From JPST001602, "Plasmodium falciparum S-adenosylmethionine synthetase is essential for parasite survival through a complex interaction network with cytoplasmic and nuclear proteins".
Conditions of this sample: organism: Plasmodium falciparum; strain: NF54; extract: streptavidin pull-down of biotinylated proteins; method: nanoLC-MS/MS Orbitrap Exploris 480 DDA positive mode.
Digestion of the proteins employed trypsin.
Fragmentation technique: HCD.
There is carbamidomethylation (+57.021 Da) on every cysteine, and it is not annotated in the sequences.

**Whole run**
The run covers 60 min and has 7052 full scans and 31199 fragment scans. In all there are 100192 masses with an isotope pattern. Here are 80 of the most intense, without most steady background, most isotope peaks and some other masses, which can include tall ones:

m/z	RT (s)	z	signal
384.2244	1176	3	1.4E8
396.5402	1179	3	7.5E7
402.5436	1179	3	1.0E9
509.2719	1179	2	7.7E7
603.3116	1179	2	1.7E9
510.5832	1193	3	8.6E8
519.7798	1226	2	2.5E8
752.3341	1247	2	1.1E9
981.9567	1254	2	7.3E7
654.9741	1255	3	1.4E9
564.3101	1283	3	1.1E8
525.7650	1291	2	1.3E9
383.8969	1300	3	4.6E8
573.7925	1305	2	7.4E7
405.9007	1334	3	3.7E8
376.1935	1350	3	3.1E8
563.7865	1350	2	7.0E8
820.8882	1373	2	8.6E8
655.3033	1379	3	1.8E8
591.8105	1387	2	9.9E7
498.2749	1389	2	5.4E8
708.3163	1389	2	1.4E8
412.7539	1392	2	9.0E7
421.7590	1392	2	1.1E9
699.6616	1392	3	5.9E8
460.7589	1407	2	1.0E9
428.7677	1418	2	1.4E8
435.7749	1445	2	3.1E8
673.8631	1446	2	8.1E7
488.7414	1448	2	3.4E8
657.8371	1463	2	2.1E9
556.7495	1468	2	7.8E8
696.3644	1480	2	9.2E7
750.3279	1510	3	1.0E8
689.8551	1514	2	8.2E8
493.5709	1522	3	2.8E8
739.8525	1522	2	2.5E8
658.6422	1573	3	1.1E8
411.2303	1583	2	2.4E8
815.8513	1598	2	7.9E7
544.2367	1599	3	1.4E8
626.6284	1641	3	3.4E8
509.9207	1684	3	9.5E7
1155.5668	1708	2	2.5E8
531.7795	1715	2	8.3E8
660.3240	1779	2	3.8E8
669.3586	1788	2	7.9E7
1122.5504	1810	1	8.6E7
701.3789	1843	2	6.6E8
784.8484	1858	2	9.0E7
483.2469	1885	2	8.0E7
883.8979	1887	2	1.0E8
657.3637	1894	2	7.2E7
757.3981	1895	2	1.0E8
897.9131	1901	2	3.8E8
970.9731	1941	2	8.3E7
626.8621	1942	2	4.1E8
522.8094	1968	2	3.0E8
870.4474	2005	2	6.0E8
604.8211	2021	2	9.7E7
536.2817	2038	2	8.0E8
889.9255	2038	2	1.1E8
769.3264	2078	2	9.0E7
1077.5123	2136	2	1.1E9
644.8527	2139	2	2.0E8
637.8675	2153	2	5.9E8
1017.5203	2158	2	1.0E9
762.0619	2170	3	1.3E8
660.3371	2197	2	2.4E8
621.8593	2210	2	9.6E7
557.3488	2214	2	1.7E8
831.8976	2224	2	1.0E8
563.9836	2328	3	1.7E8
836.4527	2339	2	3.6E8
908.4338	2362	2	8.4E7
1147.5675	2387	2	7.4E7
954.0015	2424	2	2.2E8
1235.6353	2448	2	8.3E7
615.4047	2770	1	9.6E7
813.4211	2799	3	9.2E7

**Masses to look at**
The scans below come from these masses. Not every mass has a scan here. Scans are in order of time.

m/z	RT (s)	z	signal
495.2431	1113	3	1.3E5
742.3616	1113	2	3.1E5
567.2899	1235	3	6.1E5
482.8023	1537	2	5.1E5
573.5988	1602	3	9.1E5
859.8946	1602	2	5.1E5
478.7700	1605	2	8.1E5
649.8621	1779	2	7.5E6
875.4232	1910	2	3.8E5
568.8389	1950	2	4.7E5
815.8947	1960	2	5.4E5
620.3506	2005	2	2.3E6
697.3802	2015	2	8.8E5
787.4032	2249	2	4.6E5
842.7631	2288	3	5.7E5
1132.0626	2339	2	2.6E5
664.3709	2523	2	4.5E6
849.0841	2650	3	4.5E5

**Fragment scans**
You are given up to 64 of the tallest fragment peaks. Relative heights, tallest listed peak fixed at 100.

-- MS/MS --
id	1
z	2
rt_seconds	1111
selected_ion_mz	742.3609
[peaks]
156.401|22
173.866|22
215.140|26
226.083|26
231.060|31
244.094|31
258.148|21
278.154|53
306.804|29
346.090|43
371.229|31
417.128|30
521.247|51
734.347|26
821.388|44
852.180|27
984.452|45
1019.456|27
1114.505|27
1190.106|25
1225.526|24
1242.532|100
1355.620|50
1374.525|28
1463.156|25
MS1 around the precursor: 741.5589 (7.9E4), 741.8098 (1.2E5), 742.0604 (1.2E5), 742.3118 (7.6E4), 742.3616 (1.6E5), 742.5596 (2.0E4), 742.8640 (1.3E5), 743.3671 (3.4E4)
Identified fragments: 226.083 -> int(NE-H2O) | 244.094 -> int(NE) | 278.154 -> y2 | 371.229 -> b3 | 521.247 -> y4 | 821.388 -> y7 | 984.452 -> y8 | 1225.526 -> y10-NH3 | 1242.532 -> y10 | 1355.620 -> y11
What it could be:
- KIEEYNSVNEMK (0.99)

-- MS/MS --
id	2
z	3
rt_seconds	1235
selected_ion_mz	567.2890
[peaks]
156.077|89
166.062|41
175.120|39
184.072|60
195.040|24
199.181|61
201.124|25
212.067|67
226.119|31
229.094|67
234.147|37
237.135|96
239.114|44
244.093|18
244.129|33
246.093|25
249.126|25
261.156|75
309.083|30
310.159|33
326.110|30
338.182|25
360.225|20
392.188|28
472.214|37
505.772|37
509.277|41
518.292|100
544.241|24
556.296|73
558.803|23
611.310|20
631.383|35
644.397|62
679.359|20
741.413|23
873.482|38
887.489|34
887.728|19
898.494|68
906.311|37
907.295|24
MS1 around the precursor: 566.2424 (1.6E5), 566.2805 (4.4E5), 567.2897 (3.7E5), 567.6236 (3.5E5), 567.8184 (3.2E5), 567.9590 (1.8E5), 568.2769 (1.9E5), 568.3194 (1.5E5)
Identified fragments: 212.067 -> b2-NH3 | 229.094 -> b2 | 244.129 -> y2-NH3 | 261.156 -> y2 | 326.110 -> b3-NH3 | 338.182 -> int(VTH) | 360.225 -> y3 | 505.772 -> y9²⁺ | 518.292 -> y5 | 556.296 -> y10²⁺ | 631.383 -> y6 | 679.359 -> y12²⁺ | 741.413 -> y7-H2O | 873.482 -> y8
What it could be:
- NNNFVTHNQLSAVNK (0.99)

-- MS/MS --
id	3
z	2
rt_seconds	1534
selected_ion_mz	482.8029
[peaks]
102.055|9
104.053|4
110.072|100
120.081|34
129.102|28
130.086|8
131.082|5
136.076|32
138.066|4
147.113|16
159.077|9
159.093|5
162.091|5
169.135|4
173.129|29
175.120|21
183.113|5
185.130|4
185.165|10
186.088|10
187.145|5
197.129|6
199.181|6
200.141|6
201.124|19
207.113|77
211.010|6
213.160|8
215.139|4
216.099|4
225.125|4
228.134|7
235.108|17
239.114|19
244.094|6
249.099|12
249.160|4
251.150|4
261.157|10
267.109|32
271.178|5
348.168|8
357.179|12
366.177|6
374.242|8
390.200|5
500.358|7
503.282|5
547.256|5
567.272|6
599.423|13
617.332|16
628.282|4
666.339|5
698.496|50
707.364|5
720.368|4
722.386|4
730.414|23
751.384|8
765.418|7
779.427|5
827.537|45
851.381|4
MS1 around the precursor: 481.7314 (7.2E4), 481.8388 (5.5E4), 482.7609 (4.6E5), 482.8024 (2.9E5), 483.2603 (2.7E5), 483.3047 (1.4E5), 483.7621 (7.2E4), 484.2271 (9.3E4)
Identified fragments: 102.055 -> imm E | 110.072 -> imm H | 175.120 -> y1 | 239.114 -> a2 | 249.099 -> b2-H2O | 267.109 -> b2 | 271.178 -> y2-NH3 | 348.168 -> b3-H2O | 366.177 -> b3 | 500.358 -> y4 | 599.423 -> y5 | 698.496 -> y6 | 827.537 -> y7
What it could be:
- HEVVLVLR (0.99)

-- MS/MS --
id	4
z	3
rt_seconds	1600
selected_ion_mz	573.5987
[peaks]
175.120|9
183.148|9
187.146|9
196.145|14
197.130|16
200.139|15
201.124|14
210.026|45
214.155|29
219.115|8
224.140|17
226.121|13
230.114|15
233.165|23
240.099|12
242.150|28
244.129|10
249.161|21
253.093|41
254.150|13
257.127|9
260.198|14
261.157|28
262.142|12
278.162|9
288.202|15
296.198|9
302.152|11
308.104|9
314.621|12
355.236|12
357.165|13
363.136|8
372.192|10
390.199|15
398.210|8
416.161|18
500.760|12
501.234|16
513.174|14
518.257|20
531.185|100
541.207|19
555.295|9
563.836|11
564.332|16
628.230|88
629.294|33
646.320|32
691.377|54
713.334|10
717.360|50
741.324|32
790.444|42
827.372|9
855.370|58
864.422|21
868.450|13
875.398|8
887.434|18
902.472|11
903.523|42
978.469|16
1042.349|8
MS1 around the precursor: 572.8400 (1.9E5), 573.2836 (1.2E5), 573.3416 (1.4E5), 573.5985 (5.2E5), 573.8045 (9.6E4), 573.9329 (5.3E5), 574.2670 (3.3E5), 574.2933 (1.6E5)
Identified fragments: 219.115 -> int(FA) | 244.129 -> y2-NH3 | 253.093 -> b2 | 257.127 -> int(QQ) | 261.157 -> y2 | 314.621 -> b5²⁺ | 372.192 -> y3-H2O | 390.199 -> y3 | 416.161 -> b3 | 501.234 -> y4-NH3 | 513.174 -> b4-H2O | 518.257 -> y4 | 531.185 -> b4 | 628.230 -> b5 | 629.294 -> y5-NH3 | 646.320 -> y5 | 717.360 -> y6 | 741.324 -> b6 | 827.372 -> a7 | 855.370 -> b7 | 864.422 -> y7 | 978.469 -> y8
What it could be:
- DHYDPLNFAQQENK (0.99)

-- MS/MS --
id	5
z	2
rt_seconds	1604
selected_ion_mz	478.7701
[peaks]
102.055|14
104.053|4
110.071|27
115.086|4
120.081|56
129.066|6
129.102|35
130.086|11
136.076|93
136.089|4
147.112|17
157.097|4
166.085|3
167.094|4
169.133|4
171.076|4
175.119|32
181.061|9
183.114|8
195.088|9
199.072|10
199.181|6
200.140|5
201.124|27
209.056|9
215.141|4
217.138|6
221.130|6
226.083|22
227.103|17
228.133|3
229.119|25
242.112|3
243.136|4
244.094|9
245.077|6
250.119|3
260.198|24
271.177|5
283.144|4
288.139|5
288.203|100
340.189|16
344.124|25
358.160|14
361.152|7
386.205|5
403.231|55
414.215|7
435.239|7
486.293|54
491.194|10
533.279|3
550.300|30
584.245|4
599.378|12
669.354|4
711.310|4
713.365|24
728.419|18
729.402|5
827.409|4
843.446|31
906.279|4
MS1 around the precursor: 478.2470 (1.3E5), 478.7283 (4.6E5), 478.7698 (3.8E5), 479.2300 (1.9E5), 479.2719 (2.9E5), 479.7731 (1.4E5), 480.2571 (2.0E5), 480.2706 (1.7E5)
Identified fragments: 102.055 -> imm E | 129.102 -> y1-H2O | 130.086 -> y1-NH3 | 147.112 -> y1 | 201.124 -> a2 | 229.119 -> b2 | 260.198 -> y2 | 340.189 -> int(ELP) | 358.160 -> b3 | 486.293 -> y4 | 599.378 -> y5 | 728.419 -> y6 | 843.446 -> y7
What it could be:
- IDELPEIK (0.99)
Likely interfering peptide: ENYFDIR (2+), giving 175.119 -> y1 | 244.094 -> b2 | 288.203 -> y2 | 403.231 -> y3 | 550.300 -> y4 | 713.365 -> y5 | 827.409 -> y6

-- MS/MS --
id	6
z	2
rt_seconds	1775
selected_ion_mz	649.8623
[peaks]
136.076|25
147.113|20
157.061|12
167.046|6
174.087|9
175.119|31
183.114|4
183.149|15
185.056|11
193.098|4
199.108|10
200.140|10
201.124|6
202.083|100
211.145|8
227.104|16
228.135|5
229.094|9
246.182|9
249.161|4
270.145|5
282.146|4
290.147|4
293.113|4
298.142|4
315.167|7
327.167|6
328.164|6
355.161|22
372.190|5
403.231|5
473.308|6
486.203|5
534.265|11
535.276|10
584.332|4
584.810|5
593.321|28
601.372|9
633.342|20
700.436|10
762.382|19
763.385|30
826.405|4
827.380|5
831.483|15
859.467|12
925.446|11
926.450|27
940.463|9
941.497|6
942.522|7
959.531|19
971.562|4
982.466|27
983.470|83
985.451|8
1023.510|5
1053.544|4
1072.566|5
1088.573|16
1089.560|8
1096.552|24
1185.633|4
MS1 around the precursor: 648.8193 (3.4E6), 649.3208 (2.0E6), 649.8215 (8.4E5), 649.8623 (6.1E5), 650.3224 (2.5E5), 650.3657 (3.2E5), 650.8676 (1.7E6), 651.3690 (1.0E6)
Identified fragments: 147.113 -> y1 | 183.149 -> a2 | 211.145 -> b2 | 246.182 -> y2 | 355.161 -> int(PEQ) | 473.308 -> y4 | 486.203 -> int(PEQM) | 584.332 -> y5-NH3 | 584.810 -> y10-NH3²⁺ | 593.321 -> y10²⁺ | 601.372 -> y5 | 700.436 -> y6 | 826.405 -> b7 | 831.483 -> y7 | 940.463 -> b8 | 942.522 -> y8-NH3 | 959.531 -> y8 | 1053.544 -> b9 | 1088.573 -> y9 | 1185.633 -> y10
What it could be:
- LPEQMVQNIVK (0.99)
Likely interfering peptide: SNLGYEVMLDR (2+), giving 175.119 -> y1 | 202.083 -> b2 | 290.147 -> y2 | 315.167 -> b3 | 372.190 -> b4 | 403.231 -> y3 | 633.342 -> y5 | 762.382 -> y6 | 925.446 -> y7 | 982.466 -> y8

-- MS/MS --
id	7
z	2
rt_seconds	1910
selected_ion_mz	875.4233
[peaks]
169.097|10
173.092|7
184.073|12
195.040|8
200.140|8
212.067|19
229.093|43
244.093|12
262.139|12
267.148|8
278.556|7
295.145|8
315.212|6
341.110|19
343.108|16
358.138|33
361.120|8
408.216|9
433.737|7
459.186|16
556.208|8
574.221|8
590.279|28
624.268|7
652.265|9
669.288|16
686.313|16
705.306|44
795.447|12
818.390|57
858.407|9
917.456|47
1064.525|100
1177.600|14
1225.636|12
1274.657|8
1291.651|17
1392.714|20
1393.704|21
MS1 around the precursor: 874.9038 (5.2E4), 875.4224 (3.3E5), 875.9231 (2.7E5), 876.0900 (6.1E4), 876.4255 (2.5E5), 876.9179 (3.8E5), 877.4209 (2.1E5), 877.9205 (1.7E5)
Identified fragments: 212.067 -> b2-NH3 | 229.093 -> b2 | 244.093 -> int(NE) | 262.139 -> y2 | 341.110 -> b3-NH3 | 358.138 -> b3 | 459.186 -> b4 | 556.208 -> b5-NH3 | 590.279 -> y5 | 669.288 -> b6-NH3 | 686.313 -> b6 | 705.306 -> y6 | 818.390 -> y7 | 917.456 -> y8 | 1064.525 -> y9 | 1177.600 -> y10 | 1291.651 -> y11 | 1392.714 -> y12
What it could be:
- NNETNIFVLDNDVDK (0.99)

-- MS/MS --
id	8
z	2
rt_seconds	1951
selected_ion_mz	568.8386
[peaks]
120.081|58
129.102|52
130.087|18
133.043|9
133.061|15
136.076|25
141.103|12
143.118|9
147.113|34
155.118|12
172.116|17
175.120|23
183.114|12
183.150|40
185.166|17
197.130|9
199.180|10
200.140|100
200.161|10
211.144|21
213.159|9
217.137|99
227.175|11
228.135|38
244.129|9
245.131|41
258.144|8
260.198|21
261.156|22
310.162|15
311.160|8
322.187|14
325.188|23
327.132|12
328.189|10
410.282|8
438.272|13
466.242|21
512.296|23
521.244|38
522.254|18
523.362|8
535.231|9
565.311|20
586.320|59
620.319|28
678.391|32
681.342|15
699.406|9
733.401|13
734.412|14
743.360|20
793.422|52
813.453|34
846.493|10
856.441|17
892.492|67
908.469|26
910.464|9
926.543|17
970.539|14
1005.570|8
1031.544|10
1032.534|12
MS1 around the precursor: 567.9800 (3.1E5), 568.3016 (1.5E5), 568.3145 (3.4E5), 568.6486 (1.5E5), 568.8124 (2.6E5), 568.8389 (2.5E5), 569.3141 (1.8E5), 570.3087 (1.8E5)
Identified fragments: 129.102 -> y1-H2O | 130.087 -> y1-NH3 | 147.113 -> y1 | 183.150 -> a2 | 211.144 -> b2 | 260.198 -> y2 | 325.188 -> int(PIN) | 327.132 -> int(PND) | 438.272 -> b4 | 512.296 -> y9²⁺ | 586.320 -> y5 | 699.406 -> y6 | 813.453 -> y7 | 1005.570 -> y9-H2O
What it could be:
- LPINIPNDLK (0.99)

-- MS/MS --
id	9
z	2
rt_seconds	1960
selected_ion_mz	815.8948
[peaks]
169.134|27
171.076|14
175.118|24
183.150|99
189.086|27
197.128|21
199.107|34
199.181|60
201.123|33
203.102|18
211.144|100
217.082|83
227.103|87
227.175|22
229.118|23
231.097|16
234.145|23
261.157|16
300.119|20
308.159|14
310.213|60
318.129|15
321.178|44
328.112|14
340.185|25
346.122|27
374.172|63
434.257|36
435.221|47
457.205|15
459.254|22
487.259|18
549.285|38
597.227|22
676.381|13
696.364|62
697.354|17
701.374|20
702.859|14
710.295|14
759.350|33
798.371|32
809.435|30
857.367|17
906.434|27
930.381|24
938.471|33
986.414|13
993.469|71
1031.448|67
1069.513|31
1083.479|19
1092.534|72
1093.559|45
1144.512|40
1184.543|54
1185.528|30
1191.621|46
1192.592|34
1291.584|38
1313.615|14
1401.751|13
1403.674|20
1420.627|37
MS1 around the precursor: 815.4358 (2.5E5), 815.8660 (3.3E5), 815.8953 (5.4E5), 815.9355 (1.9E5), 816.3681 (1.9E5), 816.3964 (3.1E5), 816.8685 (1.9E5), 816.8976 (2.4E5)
Identified fragments: 183.150 -> a2 | 211.144 -> b2 | 328.112 -> int(TDE-H2O) | 340.185 -> b3 | 346.122 -> int(TDE) | 374.172 -> int(PEF) | 435.221 -> y4 | 459.254 -> a4 | 487.259 -> b4 | 701.374 -> b6 | 759.350 -> y13²⁺ | 930.381 -> y8 | 1031.448 -> y9 | 1144.512 -> y10 | 1291.584 -> y11 | 1420.627 -> y12
What it could be:
- IPEFLTDENHPVGY (0.99)

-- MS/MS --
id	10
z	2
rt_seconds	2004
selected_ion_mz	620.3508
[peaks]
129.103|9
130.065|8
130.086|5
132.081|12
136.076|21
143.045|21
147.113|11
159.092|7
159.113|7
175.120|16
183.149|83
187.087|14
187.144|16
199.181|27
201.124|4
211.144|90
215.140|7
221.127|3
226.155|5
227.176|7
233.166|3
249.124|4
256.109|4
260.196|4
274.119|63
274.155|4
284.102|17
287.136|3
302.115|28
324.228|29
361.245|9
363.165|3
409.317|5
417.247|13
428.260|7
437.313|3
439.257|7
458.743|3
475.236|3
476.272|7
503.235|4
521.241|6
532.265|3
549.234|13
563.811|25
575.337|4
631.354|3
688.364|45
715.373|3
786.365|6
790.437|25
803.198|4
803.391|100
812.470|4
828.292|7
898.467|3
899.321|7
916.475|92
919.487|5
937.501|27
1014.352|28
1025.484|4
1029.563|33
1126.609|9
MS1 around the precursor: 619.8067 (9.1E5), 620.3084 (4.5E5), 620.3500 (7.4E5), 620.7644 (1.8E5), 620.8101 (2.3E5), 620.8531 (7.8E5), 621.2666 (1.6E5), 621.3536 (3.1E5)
Identified fragments: 175.120 -> y1 | 183.149 -> a2 | 199.181 -> int(II-CO) | 211.144 -> b2 | 227.176 -> int(II) | 287.136 -> y2-NH3 | 324.228 -> b3 | 409.317 -> a4 | 417.247 -> y3 | 437.313 -> b4 | 439.257 -> int(PIIN[+0.9840]) | 458.743 -> y8²⁺ | 563.811 -> y10²⁺ | 688.364 -> y6 | 786.365 -> y7-NH3 | 803.391 -> y7 | 898.467 -> y8-H2O | 916.475 -> y8 | 1029.563 -> y9 | 1126.609 -> y10
What it could be:
- LPIIN[+0.9840]GVDLER (0.99)

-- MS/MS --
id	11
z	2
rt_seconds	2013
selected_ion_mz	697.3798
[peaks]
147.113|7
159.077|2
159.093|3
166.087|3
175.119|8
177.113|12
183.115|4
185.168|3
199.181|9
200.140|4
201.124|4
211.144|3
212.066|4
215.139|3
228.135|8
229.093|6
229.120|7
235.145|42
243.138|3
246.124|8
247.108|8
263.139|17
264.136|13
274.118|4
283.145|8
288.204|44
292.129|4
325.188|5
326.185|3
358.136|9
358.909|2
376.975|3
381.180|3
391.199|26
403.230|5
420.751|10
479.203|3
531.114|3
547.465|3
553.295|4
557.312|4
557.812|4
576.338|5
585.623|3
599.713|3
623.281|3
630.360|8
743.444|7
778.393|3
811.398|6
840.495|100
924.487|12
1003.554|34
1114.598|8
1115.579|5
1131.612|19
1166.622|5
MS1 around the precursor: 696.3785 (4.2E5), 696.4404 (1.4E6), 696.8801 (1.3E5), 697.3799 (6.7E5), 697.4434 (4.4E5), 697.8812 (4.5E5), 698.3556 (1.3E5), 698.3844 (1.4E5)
Identified fragments: 175.119 -> y1 | 200.140 -> int(VQ-CO) | 201.124 -> int(ID-CO) | 211.144 -> int(PL) | 228.135 -> int(VQ) | 229.120 -> int(ID) | 235.145 -> a2 | 263.139 -> b2 | 264.136 -> int(QY-CO) | 288.204 -> y2 | 292.129 -> int(QY) | 325.188 -> int(PLN) | 391.199 -> b3 | 403.230 -> y3 | 420.751 -> y7²⁺ | 553.295 -> int(PLNID) | 557.312 -> y9-H2O²⁺ | 557.812 -> y9-H2O²⁺ iso1 | 630.360 -> y5 | 743.444 -> y6 | 840.495 -> y7 | 1003.554 -> y8 | 1114.598 -> y9-NH3 | 1131.612 -> y9
What it could be:
- YVQYPLNIDIR (0.99)

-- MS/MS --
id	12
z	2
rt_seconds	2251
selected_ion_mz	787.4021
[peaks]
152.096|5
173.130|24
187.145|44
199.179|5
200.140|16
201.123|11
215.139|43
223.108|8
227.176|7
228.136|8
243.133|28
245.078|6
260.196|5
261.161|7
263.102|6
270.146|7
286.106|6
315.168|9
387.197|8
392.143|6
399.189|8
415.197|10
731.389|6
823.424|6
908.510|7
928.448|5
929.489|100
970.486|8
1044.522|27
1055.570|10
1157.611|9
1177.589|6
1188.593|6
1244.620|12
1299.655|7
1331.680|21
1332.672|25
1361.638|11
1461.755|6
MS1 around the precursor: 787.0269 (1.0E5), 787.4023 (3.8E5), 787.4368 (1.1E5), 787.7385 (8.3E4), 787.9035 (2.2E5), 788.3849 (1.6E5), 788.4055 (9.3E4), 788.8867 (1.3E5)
Identified fragments: 173.130 -> int(SL-CO) | 201.123 -> int(SL) | 215.139 -> a2 | 243.133 -> b2 | 399.189 -> b4-H2O | 731.389 -> y5 | 929.489 -> y7 | 1044.522 -> y8 | 1157.611 -> y9 | 1244.620 -> y10 | 1331.680 -> y11
What it could be:
- IESSLDPTFYFVR (0.99)

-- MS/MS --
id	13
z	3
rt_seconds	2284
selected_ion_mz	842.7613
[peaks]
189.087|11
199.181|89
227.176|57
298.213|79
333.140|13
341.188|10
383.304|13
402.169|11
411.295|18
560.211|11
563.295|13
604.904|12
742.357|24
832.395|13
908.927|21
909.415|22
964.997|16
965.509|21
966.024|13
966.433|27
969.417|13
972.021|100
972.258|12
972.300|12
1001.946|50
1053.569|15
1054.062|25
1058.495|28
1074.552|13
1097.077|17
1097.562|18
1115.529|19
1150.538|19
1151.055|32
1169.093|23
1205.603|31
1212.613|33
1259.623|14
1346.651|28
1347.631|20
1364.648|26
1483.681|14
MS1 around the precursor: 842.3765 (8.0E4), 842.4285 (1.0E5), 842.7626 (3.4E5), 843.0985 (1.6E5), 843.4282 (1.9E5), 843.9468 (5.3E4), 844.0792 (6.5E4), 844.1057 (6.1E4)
Identified fragments: 199.181 -> a2 | 227.176 -> b2 | 298.213 -> b3 | 383.304 -> a4 | 411.295 -> b4 | 563.295 -> y5 | 832.395 -> y8-H2O | 909.415 -> y17²⁺ | 966.433 -> y18²⁺ | 1001.946 -> y19²⁺ | 1058.495 -> y20²⁺ | 1150.538 -> y22²⁺ | 1347.631 -> y13
What it could be:
- LIALLANGEFHSGEQ[-17.0265]LGETLGMSR (0.20)
- LIALLAN[-17.0265]GEFHSGEQLGETLGMSR (0.10)
- other (0.70)

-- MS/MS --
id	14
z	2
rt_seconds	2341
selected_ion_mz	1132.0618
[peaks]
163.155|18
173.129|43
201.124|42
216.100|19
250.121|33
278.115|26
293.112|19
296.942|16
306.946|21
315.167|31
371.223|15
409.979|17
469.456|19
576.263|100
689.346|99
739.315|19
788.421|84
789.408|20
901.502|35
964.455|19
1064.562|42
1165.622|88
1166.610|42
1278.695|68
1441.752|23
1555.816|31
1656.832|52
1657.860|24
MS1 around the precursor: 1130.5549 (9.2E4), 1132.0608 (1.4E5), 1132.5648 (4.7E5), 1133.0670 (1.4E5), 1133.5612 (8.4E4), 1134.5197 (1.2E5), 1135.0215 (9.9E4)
Identified fragments: 173.129 -> a2 | 201.124 -> b2 | 216.100 -> int(TN) | 250.121 -> int(NY-CO) | 278.115 -> int(NY) | 293.112 -> int(YE) | 315.167 -> b3 | 576.263 -> y5 | 689.346 -> y6 | 788.421 -> y7 | 901.502 -> y8 | 1064.562 -> y9 | 1165.622 -> y10 | 1278.695 -> y11 | 1441.752 -> y12 | 1555.816 -> y13 | 1656.832 -> y14
What it could be:
- SLNYETNYITYIVIGENEK (0.99)

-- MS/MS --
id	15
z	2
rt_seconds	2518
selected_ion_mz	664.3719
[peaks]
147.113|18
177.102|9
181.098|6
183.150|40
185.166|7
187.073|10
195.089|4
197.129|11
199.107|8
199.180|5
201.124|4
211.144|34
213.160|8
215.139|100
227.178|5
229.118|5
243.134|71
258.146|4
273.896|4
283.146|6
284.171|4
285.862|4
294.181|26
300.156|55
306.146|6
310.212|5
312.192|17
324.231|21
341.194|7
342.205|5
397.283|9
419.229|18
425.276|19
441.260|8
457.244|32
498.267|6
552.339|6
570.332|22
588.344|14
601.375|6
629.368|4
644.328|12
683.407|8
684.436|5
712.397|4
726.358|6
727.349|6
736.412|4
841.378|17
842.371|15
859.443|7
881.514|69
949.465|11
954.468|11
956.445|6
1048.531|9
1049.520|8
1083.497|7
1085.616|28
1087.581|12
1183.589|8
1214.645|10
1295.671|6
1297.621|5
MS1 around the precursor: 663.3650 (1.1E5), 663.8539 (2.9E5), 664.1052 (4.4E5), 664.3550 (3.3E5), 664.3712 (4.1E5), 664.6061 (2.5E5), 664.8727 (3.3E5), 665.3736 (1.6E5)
Identified fragments: 147.113 -> y1 | 181.098 -> int(PT-H2O) | 187.073 -> int(EG) | 199.107 -> int(PT) | 199.180 -> int(LL-CO) | 215.139 -> a2 | 227.178 -> int(LL) | 243.134 -> b2 | 294.181 -> y2 | 300.156 -> b3 | 312.192 -> int(PTL) | 342.205 -> y5²⁺ | 425.276 -> int(PTLL) | 441.260 -> y7²⁺ | 457.244 -> y3 | 570.332 -> y4 | 683.407 -> y5 | 881.514 -> y7 | 1085.616 -> y9 | 1214.645 -> y10
What it could be:
- IEGFPTLLYFK (0.99)

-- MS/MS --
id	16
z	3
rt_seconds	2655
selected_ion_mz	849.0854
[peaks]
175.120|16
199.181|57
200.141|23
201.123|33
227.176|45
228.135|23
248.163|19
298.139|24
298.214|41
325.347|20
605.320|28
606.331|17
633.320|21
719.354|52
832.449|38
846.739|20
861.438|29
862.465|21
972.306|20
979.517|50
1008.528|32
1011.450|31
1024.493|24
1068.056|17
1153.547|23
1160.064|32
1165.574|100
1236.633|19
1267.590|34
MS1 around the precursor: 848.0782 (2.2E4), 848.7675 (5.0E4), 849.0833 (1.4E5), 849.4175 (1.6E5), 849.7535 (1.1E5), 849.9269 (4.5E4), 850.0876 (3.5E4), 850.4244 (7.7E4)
Identified fragments: 200.141 -> int(NI-CO) | 201.123 -> a2 | 228.135 -> int(NI) | 248.163 -> y2 | 605.320 -> y5 | 719.354 -> y6 | 832.449 -> y7 | 861.438 -> b7 | 979.517 -> y8 | 1024.493 -> b8 | 1153.547 -> b9 | 1165.574 -> y10 | 1267.590 -> b10
What it could be:
- DIKDEIFYENIGEFINDEITK (0.99)

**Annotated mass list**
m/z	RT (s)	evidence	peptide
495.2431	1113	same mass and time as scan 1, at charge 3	KIEEYNSVNEMK
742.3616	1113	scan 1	KIEEYNSVNEMK
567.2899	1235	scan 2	NNNFVTHNQLSAVNK
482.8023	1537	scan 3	HEVVLVLR
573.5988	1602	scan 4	DHYDPLNFAQQENK
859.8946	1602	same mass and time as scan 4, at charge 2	DHYDPLNFAQQENK
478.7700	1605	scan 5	IDELPEIK
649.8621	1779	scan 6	LPEQMVQNIVK
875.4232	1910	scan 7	NNETNIFVLDNDVDK
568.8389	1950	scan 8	LPINIPNDLK
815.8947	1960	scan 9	IPEFLTDENHPVGY
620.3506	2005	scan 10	LPIIN[+0.9840]GVDLER
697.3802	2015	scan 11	YVQYPLNIDIR
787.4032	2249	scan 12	IESSLDPTFYFVR
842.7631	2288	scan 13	LIALLANGEFHSGEQ[-17.0265]LGETLGMSR (only a guess)
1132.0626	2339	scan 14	SLNYETNYITYIVIGENEK
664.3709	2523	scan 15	IEGFPTLLYFK
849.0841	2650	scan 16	DIKDEIFYENIGEFINDEITK